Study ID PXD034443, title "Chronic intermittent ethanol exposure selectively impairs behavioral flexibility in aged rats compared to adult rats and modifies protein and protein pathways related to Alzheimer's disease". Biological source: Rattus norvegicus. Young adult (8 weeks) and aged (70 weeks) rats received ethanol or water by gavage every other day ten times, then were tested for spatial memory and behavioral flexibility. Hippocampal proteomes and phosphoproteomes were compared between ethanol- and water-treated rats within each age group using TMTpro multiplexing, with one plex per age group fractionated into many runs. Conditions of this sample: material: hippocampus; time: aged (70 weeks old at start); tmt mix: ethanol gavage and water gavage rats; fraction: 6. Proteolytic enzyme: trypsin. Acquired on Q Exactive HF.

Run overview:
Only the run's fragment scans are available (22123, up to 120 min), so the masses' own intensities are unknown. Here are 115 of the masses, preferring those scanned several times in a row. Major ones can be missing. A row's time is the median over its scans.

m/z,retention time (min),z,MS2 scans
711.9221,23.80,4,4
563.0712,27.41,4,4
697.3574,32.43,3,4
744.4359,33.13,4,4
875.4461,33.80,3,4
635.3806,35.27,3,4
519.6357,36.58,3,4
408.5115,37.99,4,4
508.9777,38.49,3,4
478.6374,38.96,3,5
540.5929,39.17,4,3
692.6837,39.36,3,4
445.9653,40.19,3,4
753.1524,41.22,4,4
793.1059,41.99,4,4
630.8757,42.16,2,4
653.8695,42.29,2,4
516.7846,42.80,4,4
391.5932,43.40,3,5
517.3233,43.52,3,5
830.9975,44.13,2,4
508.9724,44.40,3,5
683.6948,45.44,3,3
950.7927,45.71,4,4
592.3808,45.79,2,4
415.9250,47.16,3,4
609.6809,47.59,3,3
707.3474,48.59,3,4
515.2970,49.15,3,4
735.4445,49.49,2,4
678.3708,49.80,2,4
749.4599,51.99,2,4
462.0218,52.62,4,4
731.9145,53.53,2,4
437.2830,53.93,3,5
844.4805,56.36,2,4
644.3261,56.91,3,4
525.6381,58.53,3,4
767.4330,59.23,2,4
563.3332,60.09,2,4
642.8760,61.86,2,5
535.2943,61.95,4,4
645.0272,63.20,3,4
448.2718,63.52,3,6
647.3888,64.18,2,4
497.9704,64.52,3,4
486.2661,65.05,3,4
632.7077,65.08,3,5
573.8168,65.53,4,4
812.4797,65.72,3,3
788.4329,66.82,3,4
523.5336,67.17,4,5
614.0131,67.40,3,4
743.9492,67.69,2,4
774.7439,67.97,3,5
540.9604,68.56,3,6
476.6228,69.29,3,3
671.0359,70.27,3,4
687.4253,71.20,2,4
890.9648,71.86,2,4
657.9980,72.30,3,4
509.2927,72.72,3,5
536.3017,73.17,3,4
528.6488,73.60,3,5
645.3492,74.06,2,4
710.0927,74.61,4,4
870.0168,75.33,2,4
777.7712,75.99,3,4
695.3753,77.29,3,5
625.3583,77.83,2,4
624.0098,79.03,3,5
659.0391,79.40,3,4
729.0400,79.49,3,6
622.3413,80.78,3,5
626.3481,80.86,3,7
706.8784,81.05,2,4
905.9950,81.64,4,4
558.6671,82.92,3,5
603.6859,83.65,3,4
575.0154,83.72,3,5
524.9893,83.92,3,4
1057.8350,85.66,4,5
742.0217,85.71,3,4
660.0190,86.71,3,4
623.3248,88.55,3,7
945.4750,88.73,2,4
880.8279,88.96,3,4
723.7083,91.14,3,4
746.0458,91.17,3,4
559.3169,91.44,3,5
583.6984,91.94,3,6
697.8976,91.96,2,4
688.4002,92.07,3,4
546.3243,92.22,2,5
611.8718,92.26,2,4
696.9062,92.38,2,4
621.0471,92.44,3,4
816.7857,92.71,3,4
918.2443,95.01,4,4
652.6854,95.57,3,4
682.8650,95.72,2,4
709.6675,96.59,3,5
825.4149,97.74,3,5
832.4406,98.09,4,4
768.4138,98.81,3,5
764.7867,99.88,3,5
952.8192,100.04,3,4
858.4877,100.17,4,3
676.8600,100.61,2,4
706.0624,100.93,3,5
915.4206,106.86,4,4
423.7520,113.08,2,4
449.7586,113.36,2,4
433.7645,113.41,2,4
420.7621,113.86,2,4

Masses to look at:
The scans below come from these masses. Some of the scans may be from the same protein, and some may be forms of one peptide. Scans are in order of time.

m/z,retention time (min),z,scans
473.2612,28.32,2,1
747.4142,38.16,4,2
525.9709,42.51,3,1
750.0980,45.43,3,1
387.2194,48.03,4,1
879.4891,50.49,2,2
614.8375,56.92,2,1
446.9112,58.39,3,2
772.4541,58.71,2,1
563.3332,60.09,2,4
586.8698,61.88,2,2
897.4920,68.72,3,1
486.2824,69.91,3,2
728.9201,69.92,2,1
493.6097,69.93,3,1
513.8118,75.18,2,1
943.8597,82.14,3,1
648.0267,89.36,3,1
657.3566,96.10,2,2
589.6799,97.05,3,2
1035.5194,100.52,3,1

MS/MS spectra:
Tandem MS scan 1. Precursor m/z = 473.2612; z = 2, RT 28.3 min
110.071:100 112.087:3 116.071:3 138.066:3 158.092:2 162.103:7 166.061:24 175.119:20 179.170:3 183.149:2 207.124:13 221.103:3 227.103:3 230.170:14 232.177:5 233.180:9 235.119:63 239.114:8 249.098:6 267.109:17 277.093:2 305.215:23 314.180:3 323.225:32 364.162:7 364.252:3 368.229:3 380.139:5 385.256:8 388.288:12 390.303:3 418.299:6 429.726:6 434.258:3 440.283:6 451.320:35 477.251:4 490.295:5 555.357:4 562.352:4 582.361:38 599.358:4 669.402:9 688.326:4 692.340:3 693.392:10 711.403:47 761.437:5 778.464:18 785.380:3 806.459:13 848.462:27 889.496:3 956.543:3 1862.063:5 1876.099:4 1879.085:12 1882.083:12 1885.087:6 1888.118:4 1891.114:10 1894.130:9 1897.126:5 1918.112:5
Annotation: none
Candidate peptides: no reliable match

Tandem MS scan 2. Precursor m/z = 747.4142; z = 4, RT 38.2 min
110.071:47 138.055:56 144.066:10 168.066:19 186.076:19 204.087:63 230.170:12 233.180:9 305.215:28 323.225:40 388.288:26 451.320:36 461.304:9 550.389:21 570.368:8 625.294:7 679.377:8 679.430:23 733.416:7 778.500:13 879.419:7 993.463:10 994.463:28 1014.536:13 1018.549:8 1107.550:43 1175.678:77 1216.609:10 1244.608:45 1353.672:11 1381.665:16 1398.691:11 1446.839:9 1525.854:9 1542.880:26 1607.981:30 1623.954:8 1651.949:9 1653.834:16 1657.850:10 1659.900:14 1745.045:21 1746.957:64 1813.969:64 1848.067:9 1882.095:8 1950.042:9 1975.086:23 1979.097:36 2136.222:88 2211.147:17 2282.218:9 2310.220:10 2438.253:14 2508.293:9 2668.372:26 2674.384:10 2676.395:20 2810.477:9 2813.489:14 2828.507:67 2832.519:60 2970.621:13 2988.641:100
Annotation: none
Candidate peptides: no reliable match

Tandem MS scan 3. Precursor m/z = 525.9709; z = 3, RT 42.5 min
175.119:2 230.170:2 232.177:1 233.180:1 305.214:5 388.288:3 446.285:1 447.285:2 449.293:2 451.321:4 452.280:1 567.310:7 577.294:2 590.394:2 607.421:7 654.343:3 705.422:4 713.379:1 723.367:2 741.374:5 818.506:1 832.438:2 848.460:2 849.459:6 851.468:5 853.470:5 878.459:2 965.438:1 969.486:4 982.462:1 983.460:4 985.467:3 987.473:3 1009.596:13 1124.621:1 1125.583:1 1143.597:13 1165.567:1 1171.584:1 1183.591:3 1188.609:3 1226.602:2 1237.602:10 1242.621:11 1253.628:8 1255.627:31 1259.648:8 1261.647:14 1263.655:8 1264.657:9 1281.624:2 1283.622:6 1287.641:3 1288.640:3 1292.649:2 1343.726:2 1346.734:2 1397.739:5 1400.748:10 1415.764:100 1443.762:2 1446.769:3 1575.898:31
Annotation:
451.321  y1 +K[TMTpro]
607.421  y2 +R
1009.596  y6
1124.621  y7 +D
452.280  b1 +[TMTpro]-F
567.310  b2 +D
654.343  b3 +S
741.374  b4 +S
969.486  b6 +LD
1125.583  b7 +R
590.394  y2-NH3
705.422  y3-NH3
818.506  y4-NH3
723.367  b4-H2O
713.379  a4
1575.898  prec
305.214  cleaved tag
Candidate peptides:
1) [TMTpro]-FDSSLDRK[TMTpro] (90%)
Protein: Peptidyl-prolyl cis-trans isomerase FKBP4 (Fkbp4, Q9QVC8)

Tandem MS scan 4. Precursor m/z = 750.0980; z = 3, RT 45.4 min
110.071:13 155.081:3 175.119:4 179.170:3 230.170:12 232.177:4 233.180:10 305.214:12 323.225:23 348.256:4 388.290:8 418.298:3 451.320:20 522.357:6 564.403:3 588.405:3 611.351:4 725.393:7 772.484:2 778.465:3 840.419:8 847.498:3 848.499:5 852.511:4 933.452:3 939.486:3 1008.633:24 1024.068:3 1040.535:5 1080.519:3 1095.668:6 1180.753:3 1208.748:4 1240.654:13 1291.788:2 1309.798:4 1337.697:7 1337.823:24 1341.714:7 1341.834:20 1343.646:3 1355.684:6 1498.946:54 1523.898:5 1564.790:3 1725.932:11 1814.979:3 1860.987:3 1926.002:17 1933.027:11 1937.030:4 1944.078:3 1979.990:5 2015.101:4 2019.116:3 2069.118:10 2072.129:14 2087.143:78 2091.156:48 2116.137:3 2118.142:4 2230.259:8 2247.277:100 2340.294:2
Annotation:
451.320  y1 +K[TMTpro]
611.351  y2 +C[Carbamidomethyl]
725.393  y3 +N
840.419  y4 +D
939.486  y5 +V
1040.535  y6 +T
1240.654  y8 +SI
1355.684  y9 +N[Deamidated]
1008.633  b4
1095.668  b5 +S
1208.748  b6 +I
1309.798  b7 +T
1523.898  b9 +VD
1291.788  b7-H2O
1180.753  a6
305.214  cleaved tag
Candidate peptides:
1) [TMTpro]-GK[TMTpro]VN[Deamidated]SITVDNC[Carbamidomethyl]K[TMTpro] (99%)
Protein: Adenylyl cyclase-associated protein 2 (Cap2, P52481)

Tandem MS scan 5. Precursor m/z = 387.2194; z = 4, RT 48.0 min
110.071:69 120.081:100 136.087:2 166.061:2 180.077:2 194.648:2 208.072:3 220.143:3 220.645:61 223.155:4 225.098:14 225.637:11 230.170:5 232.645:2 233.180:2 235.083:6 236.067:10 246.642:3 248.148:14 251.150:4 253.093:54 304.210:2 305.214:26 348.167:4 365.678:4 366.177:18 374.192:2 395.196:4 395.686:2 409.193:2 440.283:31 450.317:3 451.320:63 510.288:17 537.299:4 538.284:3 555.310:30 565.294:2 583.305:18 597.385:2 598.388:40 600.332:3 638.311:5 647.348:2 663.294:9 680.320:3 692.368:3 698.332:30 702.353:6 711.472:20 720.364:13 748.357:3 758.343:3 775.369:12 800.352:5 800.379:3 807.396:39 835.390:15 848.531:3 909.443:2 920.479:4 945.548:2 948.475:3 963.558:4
Annotation:
451.320  y1 +K[TMTpro]
598.388  y2 +F
711.472  y3 +L
848.531  y4 +H
963.558  y5 +D
583.305  b2 +[TMTpro]-DY
698.332  b3 +D
835.390  b4 +H
948.475  b5 +L
945.548  y5-H2O
565.294  b2-H2O
680.320  b3-H2O
409.193  b4-H2O++
555.310  a2
807.396  a4
920.479  a5
223.155  internal HL-CO
225.098  internal DH-CO
251.150  internal HL
253.093  internal DH
366.177  internal DHL
110.071  imm. H
120.081  imm. F
305.214  cleaved tag
Candidate peptides:
1) [TMTpro]-DYDHLFK[TMTpro] (99%)
Protein: Ras-related protein Rab-35 (Rab35, Q5U316)

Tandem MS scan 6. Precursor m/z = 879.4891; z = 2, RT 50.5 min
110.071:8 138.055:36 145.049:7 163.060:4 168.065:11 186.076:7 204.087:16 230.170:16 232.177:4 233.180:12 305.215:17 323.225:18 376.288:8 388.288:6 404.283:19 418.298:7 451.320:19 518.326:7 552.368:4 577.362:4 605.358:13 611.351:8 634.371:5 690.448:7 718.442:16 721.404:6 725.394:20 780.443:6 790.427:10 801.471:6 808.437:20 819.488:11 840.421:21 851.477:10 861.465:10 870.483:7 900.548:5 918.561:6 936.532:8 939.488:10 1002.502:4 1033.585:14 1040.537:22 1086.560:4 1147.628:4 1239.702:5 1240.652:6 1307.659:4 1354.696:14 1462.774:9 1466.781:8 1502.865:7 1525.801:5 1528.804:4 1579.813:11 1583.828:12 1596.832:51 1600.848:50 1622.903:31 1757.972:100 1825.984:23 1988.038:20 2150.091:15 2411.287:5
Relative to scan 4, the neutral mass is about 490.31 Da lighter. The peaks in common include that scan's y1, y2, y3, y4, y5, y6 and y8. Shifted by that mass: that scan's b4 to 518.326 (b2 here), b5 to 605.358 (b3 here), b6 to 718.442 (b4 here), b7 to 819.488 (b5 here), b9 to 1033.585 (b7 here).
Annotation:
451.320  y1 +K[TMTpro]
611.351  y2 +C[Carbamidomethyl]
725.394  y3 +N
840.421  y4 +D
939.488  y5 +V
1040.537  y6 +T
1240.652  y8 +SI
1354.696  y9 +N
404.283  b1 +[TMTpro]-V
518.326  b2 +N
605.358  b3 +S
718.442  b4 +I
819.488  b5 +T
918.561  b6 +V
1033.585  b7 +D
1147.628  b8 +N
1307.659  b9 +C[Carbamidomethyl]
900.548  b6-H2O
376.288  a1
577.362  a3
690.448  a4
870.483  prec-H2O++
1757.972  prec
305.215  cleaved tag
Candidate peptides:
1) [TMTpro]-VNSITVDNC[Carbamidomethyl]K[TMTpro] (99%)
Protein: Adenylyl cyclase-associated protein 2 (Cap2, P52481)

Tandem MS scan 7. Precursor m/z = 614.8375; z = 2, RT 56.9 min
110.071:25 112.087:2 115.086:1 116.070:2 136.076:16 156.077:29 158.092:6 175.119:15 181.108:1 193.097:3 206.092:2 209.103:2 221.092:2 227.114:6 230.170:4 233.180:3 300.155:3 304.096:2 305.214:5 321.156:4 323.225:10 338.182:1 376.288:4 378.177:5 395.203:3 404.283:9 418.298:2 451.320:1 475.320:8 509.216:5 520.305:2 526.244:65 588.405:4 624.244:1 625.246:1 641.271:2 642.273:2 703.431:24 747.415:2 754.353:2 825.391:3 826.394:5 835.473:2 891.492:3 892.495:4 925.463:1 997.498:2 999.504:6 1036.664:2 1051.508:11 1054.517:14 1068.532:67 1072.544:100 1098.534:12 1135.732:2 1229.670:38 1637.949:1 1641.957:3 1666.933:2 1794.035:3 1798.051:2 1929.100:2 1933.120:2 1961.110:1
Annotation:
175.119  y1 +R
338.182  y2 +Y
395.203  y3 +G
526.244  y4 +M
641.271  y5 +D
754.353  y6 +I
825.391  y7 +A
404.283  b1 +[TMTpro]-V
475.320  b2 +A
588.405  b3 +I
703.431  b4 +D
891.492  b6 +MG
158.092  y1-NH3
321.156  y2-NH3
378.177  y3-NH3
509.216  y4-NH3
624.244  y5-NH3
376.288  a1
300.155  internal AID
304.096  internal DMG
112.087  imm. R-NH3
136.076  imm. Y
305.214  cleaved tag
Candidate peptides:
1) [TMTpro]-VAIDMGYR (99%)
Protein: Aldo-keto reductase family 1 member B1 (Akr1b1, P07943)

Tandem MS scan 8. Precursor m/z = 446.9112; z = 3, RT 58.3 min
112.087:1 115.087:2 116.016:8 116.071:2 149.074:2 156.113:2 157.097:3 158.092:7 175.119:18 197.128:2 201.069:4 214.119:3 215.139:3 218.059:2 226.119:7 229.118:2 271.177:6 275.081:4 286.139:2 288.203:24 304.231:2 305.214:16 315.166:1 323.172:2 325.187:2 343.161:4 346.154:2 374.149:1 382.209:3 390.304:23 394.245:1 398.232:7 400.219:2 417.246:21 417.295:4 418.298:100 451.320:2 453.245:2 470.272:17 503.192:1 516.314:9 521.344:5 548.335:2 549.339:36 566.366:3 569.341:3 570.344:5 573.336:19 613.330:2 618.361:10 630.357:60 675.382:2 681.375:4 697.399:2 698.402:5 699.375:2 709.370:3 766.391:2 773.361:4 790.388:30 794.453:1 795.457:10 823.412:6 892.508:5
Annotation:
175.119  y1 +R
288.203  y2 +I
417.246  y3 +E
516.314  y4 +V
573.336  y5 +G
630.357  y6 +G
790.388  y7 +C[Carbamidomethyl]
418.298  b1 +[TMTpro]-L
549.339  b2 +M
709.370  b3 +C[Carbamidomethyl]
766.391  b4 +G
823.412  b5 +G
158.092  y1-NH3
271.177  y2-NH3
400.219  y3-NH3
613.330  y6-NH3
773.361  y7-NH3
390.304  a1
521.344  a2
681.375  a3
157.097  internal GV
214.119  internal GGV
218.059  internal C[Carbamidomethyl]G
229.118  internal VE
275.081  internal C[Carbamidomethyl]GG
286.139  internal GVE
343.161  internal GGVE
374.149  internal C[Carbamidomethyl]GGV
112.087  imm. R-NH3
305.214  cleaved tag
Candidate peptides:
1) [TMTpro]-LMC[Carbamidomethyl]GGVEIR (99%)
Protein: Synaptojanin-1 (Synj1, Q62910)

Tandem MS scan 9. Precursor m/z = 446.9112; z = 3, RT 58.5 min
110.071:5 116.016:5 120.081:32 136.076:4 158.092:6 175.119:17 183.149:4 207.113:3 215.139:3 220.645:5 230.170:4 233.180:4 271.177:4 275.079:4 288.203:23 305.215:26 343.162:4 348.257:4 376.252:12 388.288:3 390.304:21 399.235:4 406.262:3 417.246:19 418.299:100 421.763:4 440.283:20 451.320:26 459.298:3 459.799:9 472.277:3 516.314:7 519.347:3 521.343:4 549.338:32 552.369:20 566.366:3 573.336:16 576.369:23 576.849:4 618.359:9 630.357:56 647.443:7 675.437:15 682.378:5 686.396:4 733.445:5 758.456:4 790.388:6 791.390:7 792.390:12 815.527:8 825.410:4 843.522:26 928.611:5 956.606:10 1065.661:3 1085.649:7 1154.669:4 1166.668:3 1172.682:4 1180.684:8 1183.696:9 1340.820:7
The same precursor as scan 8 and at about the same time. Shared peaks include scan 8's b2, y1, y2, y3, y4, y5, y6 and y7.
Annotation:
175.119  y1 +R
288.203  y2 +I
417.246  y3 +E
516.314  y4 +V
573.336  y5 +G
630.357  y6 +G
790.388  y7 +C[Carbamidomethyl]
418.299  b1 +[TMTpro]-L
549.338  b2 +M
158.092  y1-NH3
271.177  y2-NH3
399.235  y3-H2O
390.304  a1
521.343  a2
275.079  internal C[Carbamidomethyl]GG
343.162  internal GGVE
305.215  cleaved tag
Candidate peptides:
1) [TMTpro]-LMC[Carbamidomethyl]GGVEIR (99%)
Protein: Synaptojanin-1 (Synj1, Q62910)

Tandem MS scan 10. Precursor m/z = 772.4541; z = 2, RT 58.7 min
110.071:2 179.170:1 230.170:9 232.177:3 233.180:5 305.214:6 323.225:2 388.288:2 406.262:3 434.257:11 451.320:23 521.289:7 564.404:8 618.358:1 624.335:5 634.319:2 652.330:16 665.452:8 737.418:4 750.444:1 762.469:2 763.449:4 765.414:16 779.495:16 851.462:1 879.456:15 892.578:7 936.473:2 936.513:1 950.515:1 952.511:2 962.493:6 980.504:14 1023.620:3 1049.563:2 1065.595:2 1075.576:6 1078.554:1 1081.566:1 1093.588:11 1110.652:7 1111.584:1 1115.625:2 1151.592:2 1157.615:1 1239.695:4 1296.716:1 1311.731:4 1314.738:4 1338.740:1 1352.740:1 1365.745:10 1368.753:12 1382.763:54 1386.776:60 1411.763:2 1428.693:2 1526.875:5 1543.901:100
Annotation:
451.320  y1 +K[TMTpro]
564.404  y2 +I
665.452  y3 +T
779.495  y4 +N
892.578  y5 +I
1023.620  y6 +M
1110.652  y7 +S
434.257  b1 +[TMTpro]-E
521.289  b2 +S
652.330  b3 +M
765.414  b4 +I
879.456  b5 +N
980.504  b6 +T
1093.588  b7 +I
762.469  y4-NH3
634.319  b3-H2O
962.493  b6-H2O
1075.576  b7-H2O
406.262  a1
624.335  a3
737.418  a4
851.462  a5
952.511  a6
1065.595  a7
763.449  prec-H2O++
1543.901  prec
305.214  cleaved tag
Candidate peptides:
1) [TMTpro]-ESMINTIK[TMTpro] (99%)
Protein: Fibronectin type III and SPRY domain containing 1-like (Fsd1l, A0A0G2JZ60)

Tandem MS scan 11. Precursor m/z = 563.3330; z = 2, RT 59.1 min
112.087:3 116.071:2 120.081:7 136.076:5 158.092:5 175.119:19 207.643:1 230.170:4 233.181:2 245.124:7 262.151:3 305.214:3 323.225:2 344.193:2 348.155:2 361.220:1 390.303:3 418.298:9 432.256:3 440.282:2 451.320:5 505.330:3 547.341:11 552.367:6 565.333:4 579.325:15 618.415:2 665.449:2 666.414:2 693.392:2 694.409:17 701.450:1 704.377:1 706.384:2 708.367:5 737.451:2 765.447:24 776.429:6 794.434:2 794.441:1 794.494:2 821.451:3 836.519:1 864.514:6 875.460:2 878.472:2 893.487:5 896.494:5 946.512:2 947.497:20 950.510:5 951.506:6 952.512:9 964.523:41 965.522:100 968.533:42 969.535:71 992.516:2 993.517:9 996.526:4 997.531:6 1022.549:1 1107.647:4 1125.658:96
Annotation:
175.119  y1 +R
262.151  y2 +S
361.220  y3 +V
432.256  y4 +A
579.325  y5 +F
708.367  y6 +E
418.298  b1 +[TMTpro]-L
547.341  b2 +E
694.409  b3 +F
765.447  b4 +A
864.514  b5 +V
158.092  y1-NH3
245.124  y2-NH3
344.193  y3-NH3
390.303  a1
666.414  a3
737.451  a4
836.519  a5
1125.658  prec
348.155  internal EFA
112.087  imm. R-NH3
120.081  imm. F
305.214  cleaved tag
Candidate peptides:
1) [TMTpro]-LEFAVSR (99%)
Protein: Adenylyl cyclase-associated protein 2 (Cap2, P52481)

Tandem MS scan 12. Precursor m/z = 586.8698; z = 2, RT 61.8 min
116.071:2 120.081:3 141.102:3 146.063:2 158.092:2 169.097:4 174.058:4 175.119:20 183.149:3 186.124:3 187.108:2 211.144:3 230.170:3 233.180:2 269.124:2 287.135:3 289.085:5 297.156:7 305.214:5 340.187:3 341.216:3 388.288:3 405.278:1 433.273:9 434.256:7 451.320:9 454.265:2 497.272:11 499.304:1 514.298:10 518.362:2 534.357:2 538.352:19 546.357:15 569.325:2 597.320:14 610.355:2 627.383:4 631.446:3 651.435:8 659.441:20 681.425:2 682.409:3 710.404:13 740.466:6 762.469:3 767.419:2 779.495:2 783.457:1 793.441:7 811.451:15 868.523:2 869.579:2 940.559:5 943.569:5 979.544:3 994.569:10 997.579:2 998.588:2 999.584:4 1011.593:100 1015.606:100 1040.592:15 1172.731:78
Annotation:
175.119  y1 +R
514.298  y4 +PLE
627.383  y5 +L
740.466  y6 +L
433.273  b1 +[TMTpro]-Q
546.357  b2 +L
659.441  b3 +L
869.579  b5 +PL
158.092  y1-NH3
287.135  y2-NH3
497.272  y4-NH3
610.355  y5-NH3
405.278  a1
518.362  a2
631.446  a3
1172.731  prec
305.214  cleaved tag
Candidate peptides:
1) [TMTpro]-QLLPLER (99%)
Protein: Calcium/calmodulin-dependent protein kinase kinase 1 (Camkk1, P97756)

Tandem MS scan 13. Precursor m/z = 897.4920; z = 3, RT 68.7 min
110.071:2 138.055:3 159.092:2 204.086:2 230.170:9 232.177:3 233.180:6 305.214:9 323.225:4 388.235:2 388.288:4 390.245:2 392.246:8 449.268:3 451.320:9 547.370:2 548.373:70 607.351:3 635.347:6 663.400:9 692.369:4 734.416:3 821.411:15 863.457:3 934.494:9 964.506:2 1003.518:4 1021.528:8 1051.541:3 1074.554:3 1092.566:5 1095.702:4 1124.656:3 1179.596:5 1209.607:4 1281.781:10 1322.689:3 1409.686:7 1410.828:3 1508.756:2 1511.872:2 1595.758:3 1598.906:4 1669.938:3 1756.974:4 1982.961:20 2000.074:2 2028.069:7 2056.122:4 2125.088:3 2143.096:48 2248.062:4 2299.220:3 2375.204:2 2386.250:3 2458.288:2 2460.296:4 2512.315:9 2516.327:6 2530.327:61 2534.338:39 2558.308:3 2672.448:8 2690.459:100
Annotation:
451.320  y1 +K[TMTpro]
548.373  y2 +P
663.400  y3 +D
1095.702  y4 +K[TMTpro]
1281.781  y5 +W
1410.828  y6 +E
1511.872  y7 +T
1598.906  y8 +S
1669.938  y9 +A
1756.974  y10 +S
2056.122  y13 +GEL
2299.220  y15 +GW
392.246  b1 +[TMTpro]-S
449.268  b2 +G
635.347  b3 +W
692.369  b4 +G
821.411  b5 +E
934.494  b6 +L
1021.528  b7 +S
1092.566  b8 +A
1179.596  b9 +S
1409.686  b11 +TE
1595.758  b12 +W
2028.069  b13 +K[TMTpro]
2143.096  b14 +D
1003.518  b7-H2O
1074.554  b8-H2O
2125.088  b14-H2O
607.351  a3
2000.074  a13
2690.459  prec
734.416  internal WK[TMTpro]D
863.457  internal EWK[TMTpro]D
159.092  imm. W
305.214  cleaved tag
Candidate peptides:
1) [TMTpro]-SGWGELSASTEWK[TMTpro]DPK[TMTpro] (99%)
Protein: Trinucleotide repeat containing adaptor 6B (Tnrc6b, A0A0G2K6R0)

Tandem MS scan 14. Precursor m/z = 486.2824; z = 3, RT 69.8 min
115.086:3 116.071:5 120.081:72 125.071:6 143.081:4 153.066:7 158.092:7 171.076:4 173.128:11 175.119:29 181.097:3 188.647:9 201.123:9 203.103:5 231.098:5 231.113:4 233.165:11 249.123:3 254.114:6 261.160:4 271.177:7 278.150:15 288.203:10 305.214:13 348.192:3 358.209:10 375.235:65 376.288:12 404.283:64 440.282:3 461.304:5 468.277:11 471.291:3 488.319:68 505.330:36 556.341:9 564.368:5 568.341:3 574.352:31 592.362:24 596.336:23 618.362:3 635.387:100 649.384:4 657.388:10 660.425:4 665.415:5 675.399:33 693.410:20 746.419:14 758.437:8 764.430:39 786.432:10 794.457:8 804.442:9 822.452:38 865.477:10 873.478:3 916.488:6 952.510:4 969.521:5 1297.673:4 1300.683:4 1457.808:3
Annotation:
175.119  y1 +R
288.203  y2 +L
375.235  y3 +S
488.319  y4 +I
635.387  y5 +F
764.430  y6 +E
865.477  y7 +T
952.510  y8 +S
404.283  b1 +[TMTpro]-V
505.330  b2 +T
592.362  b3 +S
693.410  b4 +T
822.452  b5 +E
969.521  b6 +F
158.092  y1-NH3
271.177  y2-NH3
358.209  y3-NH3
471.291  y4-NH3
618.362  y5-NH3
746.419  y6-H2O
574.352  b3-H2O
675.399  b4-H2O
804.442  b5-H2O
376.288  a1
564.368  a3
665.415  a4
794.457  a5
173.128  internal IS-CO
201.123  internal IS
203.103  internal TE-CO
231.098  internal TE
233.165  internal FI-CO
261.160  internal FI
348.192  internal FIS
120.081  imm. F
305.214  cleaved tag
Candidate peptides:
1) [TMTpro]-VTSTEFISLR (99%)
Protein: Synaptojanin-1 (Synj1, Q62910)

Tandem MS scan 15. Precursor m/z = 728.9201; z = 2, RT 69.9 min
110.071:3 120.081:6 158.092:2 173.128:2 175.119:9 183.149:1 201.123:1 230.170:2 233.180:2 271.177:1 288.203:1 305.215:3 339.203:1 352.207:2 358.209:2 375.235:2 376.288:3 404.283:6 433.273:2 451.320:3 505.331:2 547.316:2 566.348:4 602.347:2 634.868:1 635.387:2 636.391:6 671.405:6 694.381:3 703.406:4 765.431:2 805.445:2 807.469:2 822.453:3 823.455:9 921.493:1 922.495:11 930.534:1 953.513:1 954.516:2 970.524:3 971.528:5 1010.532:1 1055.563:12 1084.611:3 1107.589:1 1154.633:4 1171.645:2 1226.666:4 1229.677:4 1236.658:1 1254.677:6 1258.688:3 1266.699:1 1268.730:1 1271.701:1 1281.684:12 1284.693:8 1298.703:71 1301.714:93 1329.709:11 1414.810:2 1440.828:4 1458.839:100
Same neutral mass as scan 14, in a different charge state and at about the same time. Recurring here: scan 14's b1, b2, b5, y1, y2, y3 and y5.
Annotation:
175.119  y1 +R
288.203  y2 +L
375.235  y3 +S
635.387  y5 +FI
404.283  b1 +[TMTpro]-V
505.331  b2 +T
822.453  b5 +STE
158.092  y1-NH3
271.177  y2-NH3
358.209  y3-NH3
376.288  a1
120.081  imm. F
305.215  cleaved tag
Candidate peptides:
1) [TMTpro]-VTSTEFISLR (90%)
Protein: Synaptojanin-1 (Synj1, Q62910)

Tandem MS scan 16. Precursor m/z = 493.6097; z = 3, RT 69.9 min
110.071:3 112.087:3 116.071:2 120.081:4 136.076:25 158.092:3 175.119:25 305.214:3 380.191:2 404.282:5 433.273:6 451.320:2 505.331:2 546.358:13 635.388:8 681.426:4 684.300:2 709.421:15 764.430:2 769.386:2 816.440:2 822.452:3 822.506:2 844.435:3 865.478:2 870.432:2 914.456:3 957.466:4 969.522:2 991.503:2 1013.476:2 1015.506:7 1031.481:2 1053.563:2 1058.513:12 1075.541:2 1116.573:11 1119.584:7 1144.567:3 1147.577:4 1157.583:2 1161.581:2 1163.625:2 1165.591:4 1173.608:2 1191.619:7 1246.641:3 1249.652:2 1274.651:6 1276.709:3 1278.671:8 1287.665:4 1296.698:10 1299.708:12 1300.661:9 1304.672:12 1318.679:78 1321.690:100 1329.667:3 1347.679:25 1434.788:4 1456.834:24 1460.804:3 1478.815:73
Annotation: none
Candidate peptides: none found

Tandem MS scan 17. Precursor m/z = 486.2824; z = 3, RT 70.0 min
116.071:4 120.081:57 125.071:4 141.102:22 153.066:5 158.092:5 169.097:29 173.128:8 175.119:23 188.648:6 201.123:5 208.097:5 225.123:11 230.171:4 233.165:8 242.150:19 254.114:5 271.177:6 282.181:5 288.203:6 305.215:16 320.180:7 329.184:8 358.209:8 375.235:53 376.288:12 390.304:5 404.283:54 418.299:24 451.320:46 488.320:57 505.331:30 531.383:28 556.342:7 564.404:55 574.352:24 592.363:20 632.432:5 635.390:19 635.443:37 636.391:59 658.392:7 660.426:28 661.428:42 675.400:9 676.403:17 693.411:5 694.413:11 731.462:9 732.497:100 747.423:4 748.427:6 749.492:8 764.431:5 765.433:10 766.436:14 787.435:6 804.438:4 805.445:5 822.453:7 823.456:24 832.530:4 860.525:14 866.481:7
Same precursor as scan 14 and at about the same time. Recurring here: scan 14's b4, b5, y1, y2, y3, y4, y5 and y6.
Annotation:
175.119  y1 +R
288.203  y2 +L
375.235  y3 +S
488.320  y4 +I
635.390  y5 +F
764.431  y6 +E
404.283  b1 +[TMTpro]-V
505.331  b2 +T
592.363  b3 +S
693.411  b4 +T
822.453  b5 +E
158.092  y1-NH3
271.177  y2-NH3
358.209  y3-NH3
574.352  b3-H2O
675.400  b4-H2O
804.438  b5-H2O
376.288  a1
120.081  imm. F
305.215  cleaved tag
Candidate peptides:
1) [TMTpro]-VTSTEFISLR (99%)
Protein: Synaptojanin-1 (Synj1, Q62910)

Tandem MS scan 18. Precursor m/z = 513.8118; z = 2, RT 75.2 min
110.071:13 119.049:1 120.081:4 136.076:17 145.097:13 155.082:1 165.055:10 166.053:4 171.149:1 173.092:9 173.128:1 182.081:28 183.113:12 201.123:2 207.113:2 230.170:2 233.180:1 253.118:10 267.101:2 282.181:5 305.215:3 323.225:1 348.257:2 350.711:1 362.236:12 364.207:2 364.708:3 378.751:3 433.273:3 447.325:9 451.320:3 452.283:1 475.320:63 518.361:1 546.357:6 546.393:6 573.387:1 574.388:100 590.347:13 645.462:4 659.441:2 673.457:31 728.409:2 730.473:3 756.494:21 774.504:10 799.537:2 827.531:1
Annotation:
182.081  y1 +Y
253.118  y2 +A
362.236  b1 +[TMTpro]-G
475.320  b2 +I
574.388  b3 +V
673.457  b4 +V
774.504  b5 +T
756.494  b5-H2O
827.531  b6-H2O
447.325  a2
546.393  a3
645.462  a4
145.097  internal TA-CO
155.082  internal TA-H2O
173.092  internal TA
173.128  internal VT-CO
183.113  internal VT-H2O
201.123  internal VT
136.076  imm. Y
305.215  cleaved tag
Candidate peptides:
1) [TMTpro]-GIVVTAY (99%)
Protein: Aldo-keto reductase family 1 member B1 (Akr1b1, P07943)

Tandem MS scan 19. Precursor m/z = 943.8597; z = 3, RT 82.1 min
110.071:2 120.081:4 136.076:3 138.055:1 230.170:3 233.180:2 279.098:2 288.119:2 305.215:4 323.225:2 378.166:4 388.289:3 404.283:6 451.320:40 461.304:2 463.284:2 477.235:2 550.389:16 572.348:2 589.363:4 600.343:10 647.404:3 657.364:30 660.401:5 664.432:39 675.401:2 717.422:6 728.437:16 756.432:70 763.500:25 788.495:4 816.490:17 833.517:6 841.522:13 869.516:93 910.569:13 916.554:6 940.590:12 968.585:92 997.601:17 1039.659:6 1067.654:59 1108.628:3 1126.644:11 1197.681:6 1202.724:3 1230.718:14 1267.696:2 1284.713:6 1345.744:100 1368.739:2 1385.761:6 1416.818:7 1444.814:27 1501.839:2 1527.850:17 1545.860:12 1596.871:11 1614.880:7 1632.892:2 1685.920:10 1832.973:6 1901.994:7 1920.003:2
Annotation:
451.320  y1 +K[TMTpro]
550.389  y2 +V
664.432  y3 +N
763.500  y4 +V
910.569  y5 +F
997.601  y6 +S
1126.644  y7 +E
1197.681  y8 +A
1284.713  y9 +S
1385.761  y10 +T
463.284  b2 +[TMTpro]-GT
600.343  b3 +H
657.364  b4 +G
756.432  b5 +V
869.516  b6 +I
968.585  b7 +V
1067.654  b8 +V
1230.718  b9 +Y
1345.744  b10 +D
1444.814  b11 +V
1545.860  b12 +T
1632.892  b13 +S
1832.973  b15 +AE
1920.003  b16 +S
647.404  y3-NH3
1108.628  y7-H2O
1267.696  y9-NH3
1368.739  y10-NH3
1527.850  b12-H2O
1614.880  b13-H2O
1685.920  b14-H2O
1901.994  b16-H2O
572.348  a3
728.437  a5
841.522  a6
940.590  a7
1039.659  a8
1202.724  a9
1416.818  a11
279.098  internal YD
288.119  internal SAE
378.166  internal VYD
477.235  internal VVYD
110.071  imm. H
120.081  imm. F
136.076  imm. Y
305.215  cleaved tag
Candidate peptides:
1) [TMTpro]-GTHGVIVVYDVTSAESFVNVK[TMTpro] (99%)
Protein: Ras-related protein Rab-35 (Rab35, Q5U316)

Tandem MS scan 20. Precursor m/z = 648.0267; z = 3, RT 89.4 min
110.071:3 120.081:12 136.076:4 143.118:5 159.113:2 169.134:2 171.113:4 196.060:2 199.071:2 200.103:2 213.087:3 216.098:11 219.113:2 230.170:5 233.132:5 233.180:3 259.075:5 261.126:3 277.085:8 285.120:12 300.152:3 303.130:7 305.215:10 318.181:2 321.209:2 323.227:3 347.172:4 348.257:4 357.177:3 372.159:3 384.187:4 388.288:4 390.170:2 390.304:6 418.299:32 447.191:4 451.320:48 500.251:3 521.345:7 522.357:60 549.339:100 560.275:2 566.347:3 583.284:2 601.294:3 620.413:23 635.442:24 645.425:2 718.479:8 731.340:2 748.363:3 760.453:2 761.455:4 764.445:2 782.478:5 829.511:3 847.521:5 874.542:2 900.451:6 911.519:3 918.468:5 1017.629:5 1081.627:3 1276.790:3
Annotation:
451.320  y1 +K[TMTpro]
522.357  y2 +A
635.442  y3 +L
782.478  y4 +M[Oxidation]
911.519  y5 +E
1081.627  y7 +GL
216.098  b2 +TN
303.130  b3 +S
601.294  b6 +VQA
748.363  b7 +F
918.468  b9 +LG
718.479  y4-CH4SO
847.521  y5-CH4SO
1017.629  y7-CH4SO
199.071  b2-NH3
285.120  b3-H2O
384.187  b4-H2O
583.284  b6-H2O
731.340  b7-NH3
900.451  b9-H2O
143.118  internal LG-CO
171.113  internal LG
200.103  internal QA
219.113  internal AF
233.132  internal M[Oxidation]L-CO
259.075  internal EM[Oxidation]-H2O
261.126  internal M[Oxidation]L
277.085  internal EM[Oxidation]
318.181  internal FLG
347.172  internal QAF
372.159  internal LEM[Oxidation]-H2O
390.170  internal LEM[Oxidation]
447.191  internal GLEM[Oxidation]
120.081  imm. F
305.215  cleaved tag
Candidate peptides:
1) TNSVQAFLGLEM[Oxidation]LAK[TMTpro] (99%)
Protein: Synaptojanin-1 (Synj1, Q62910)

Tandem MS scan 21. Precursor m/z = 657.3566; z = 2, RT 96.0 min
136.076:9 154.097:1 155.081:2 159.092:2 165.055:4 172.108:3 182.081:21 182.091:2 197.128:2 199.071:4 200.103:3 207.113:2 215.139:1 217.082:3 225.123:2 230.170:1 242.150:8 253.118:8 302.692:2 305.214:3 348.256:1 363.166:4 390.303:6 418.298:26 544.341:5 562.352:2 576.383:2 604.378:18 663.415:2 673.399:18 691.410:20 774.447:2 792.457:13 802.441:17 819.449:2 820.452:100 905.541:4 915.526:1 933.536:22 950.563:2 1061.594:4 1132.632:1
Annotation:
182.081  y1 +Y
253.118  y2 +A
418.298  b1 +[TMTpro]-I
604.378  b2 +W
691.410  b3 +S
820.452  b4 +E
933.536  b5 +L
1061.594  b6 +Q
1132.632  b7 +A
363.166  y3-H2O
673.399  b3-H2O
802.441  b4-H2O
915.526  b5-H2O
390.303  a1
576.383  a2
663.415  a3
792.457  a4
905.541  a5
172.108  internal QA-CO
199.071  internal SE-H2O
200.103  internal QA
217.082  internal SE
242.150  internal LQ
136.076  imm. Y
159.092  imm. W
305.214  cleaved tag
Candidate peptides:
1) [TMTpro]-IWSELQAY (99%)
Protein: Adenylyl cyclase-associated protein 2 (Cap2, P52481)

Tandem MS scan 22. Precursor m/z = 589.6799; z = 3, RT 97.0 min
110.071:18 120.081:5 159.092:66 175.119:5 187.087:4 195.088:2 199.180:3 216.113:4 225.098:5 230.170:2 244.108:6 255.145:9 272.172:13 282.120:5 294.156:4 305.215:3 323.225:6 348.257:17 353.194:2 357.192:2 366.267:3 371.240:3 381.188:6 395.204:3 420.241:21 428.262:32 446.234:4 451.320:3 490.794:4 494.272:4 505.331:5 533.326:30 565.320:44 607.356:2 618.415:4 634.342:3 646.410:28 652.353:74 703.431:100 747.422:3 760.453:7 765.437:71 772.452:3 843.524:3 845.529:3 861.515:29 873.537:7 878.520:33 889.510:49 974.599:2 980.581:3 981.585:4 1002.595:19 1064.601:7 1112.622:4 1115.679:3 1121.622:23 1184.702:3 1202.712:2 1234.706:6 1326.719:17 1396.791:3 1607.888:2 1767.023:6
Annotation:
175.119  y1 +R
272.172  y2 +P
371.240  y3 +V
428.262  y4 +G
565.320  y5 +H
652.353  y6 +S
765.437  y7 +L
878.520  y8 +L
1064.601  y9 +W
1121.622  y10 +G
1234.706  y11 +L
420.241  b1 +[TMTpro]-D
533.326  b2 +L
646.410  b3 +L
703.431  b4 +G
889.510  b5 +W
1002.595  b6 +L
1115.679  b7 +L
1202.712  b8 +S
1396.791  b10 +HG
255.145  y2-NH3
634.342  y6-H2O
747.422  y7-H2O
1184.702  b8-H2O
505.331  a2
618.415  a3
861.515  a5
974.599  a6
1767.023  prec
195.088  internal HG
216.113  internal GW-CO
225.098  internal SH
244.108  internal GW
282.120  internal SHG
294.156  internal HGV
357.192  internal LGW
381.188  internal SHGV
395.204  internal LSHG
110.071  imm. H
159.092  imm. W
305.215  cleaved tag
Candidate peptides:
1) [TMTpro]-DLLGWLLSHGVPR (99%)
Protein: Friend virus susceptibility 1 (Fv1, F1LMA5)

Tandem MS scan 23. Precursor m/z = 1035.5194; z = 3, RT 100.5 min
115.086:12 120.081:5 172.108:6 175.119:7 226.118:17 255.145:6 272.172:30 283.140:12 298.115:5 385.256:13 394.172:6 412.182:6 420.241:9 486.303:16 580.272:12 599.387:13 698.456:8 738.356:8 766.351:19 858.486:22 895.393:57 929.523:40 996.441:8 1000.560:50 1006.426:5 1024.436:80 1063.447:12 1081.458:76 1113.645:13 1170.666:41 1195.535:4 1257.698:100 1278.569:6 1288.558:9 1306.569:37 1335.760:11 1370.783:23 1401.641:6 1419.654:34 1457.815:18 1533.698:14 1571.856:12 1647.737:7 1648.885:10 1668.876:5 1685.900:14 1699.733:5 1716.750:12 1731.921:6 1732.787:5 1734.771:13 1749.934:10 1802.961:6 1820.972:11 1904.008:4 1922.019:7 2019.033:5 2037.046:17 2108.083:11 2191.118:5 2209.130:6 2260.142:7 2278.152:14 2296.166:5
Annotation:
175.119  y1 +R
272.172  y2 +P
385.256  y3 +L
486.303  y4 +T
599.387  y5 +L
698.456  y6 +V
858.486  y7 +C[Carbamidomethyl]
929.523  y8 +A
1000.560  y9 +A
1113.645  y10 +L
1170.666  y11 +G
1257.698  y12 +S
1370.783  y13 +I
1457.815  y14 +S
1571.856  y15 +N
1685.900  y16 +N
420.241  b1 +[TMTpro]-D
580.272  b2 +C[Carbamidomethyl]
766.351  b3 +W
895.393  b4 +E
1024.436  b5 +E
1081.458  b6 +G
1306.569  b8 +PQ
1419.654  b9 +L
1533.698  b10 +N
1647.737  b11 +N
1734.771  b12 +S
255.145  y2-NH3
1668.876  y16-NH3
1006.426  b5-H2O
1063.447  b6-H2O
1288.558  b8-H2O
1401.641  b9-H2O
1716.750  b12-H2O
738.356  a3
996.441  a5
1278.569  a8
226.118  internal PQ
283.140  internal GPQ
412.182  internal EGPQ
Candidate peptides:
1) [TMTpro]-DC[Carbamidomethyl]WEEGPQLNNSISGLAAC[Carbamidomethyl]VLTLPR (99%)
Protein: Kelch-like protein 22 (Klhl22, D3ZZC3)

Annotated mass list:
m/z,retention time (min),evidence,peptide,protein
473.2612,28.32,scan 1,unlabelled,-
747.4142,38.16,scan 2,unlabelled,-
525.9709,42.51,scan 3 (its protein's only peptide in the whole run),[TMTpro]-FDSSLDRK[TMTpro],Fkbp4 (rests on one peptide)
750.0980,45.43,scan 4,[TMTpro]-GK[TMTpro]VN[Deamidated]SITVDNC[Carbamidomethyl]K[TMTpro],Cap2
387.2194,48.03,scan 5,[TMTpro]-DYDHLFK[TMTpro],Rab35
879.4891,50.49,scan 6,[TMTpro]-VNSITVDNC[Carbamidomethyl]K[TMTpro],Cap2
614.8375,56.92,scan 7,[TMTpro]-VAIDMGYR,Akr1b1
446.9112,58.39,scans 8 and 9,[TMTpro]-LMC[Carbamidomethyl]GGVEIR,Synj1
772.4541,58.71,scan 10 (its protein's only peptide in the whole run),[TMTpro]-ESMINTIK[TMTpro],Fsd1l (rests on one peptide)
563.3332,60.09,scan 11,[TMTpro]-LEFAVSR,Cap2
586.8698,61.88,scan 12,[TMTpro]-QLLPLER,Camkk1
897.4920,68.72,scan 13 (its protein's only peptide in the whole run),[TMTpro]-SGWGELSASTEWK[TMTpro]DPK[TMTpro],Tnrc6b (rests on one peptide)
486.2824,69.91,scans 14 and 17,[TMTpro]-VTSTEFISLR,Synj1
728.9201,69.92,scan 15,[TMTpro]-VTSTEFISLR,Synj1
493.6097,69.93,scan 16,unlabelled,-
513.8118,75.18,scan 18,[TMTpro]-GIVVTAY,Akr1b1
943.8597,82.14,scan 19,[TMTpro]-GTHGVIVVYDVTSAESFVNVK[TMTpro],Rab35
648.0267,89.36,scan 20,TNSVQAFLGLEM[Oxidation]LAK[TMTpro],Synj1
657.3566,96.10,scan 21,[TMTpro]-IWSELQAY,Cap2
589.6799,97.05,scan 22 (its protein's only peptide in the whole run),[TMTpro]-DLLGWLLSHGVPR,Fv1 (rests on one peptide)
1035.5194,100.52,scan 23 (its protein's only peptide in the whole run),[TMTpro]-DC[Carbamidomethyl]WEEGPQLNNSISGLAAC[Carbamidomethyl]VLTLPR,Klhl22 (rests on one peptide)

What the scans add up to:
- Scans 4, 6, 11 and 21: 4 peptides of Adenylyl cyclase-associated protein 2 (Cap2, P52481). These scans cover residues 11-17, 192-199 and 368-379 of its 477 residues.
- Scans 5 and 19: 2 peptides of Ras-related protein Rab-35 (Rab35, Q5U316). These scans cover residues 4-10 and 80-100 of its 201 residues.
- Scans 7 and 18: 2 peptides of Aldo-keto reductase family 1 member B1 (Akr1b1, P07943). These scans cover residues 34-41 and 204-210 of its 316 residues.
- Scans 8, 9, 14, 15, 17 and 20: 3 peptides of Synaptojanin-1 (Synj1, Q62910). These scans cover residues 98-107, 182-190 and 390-404 of its 1574 residues.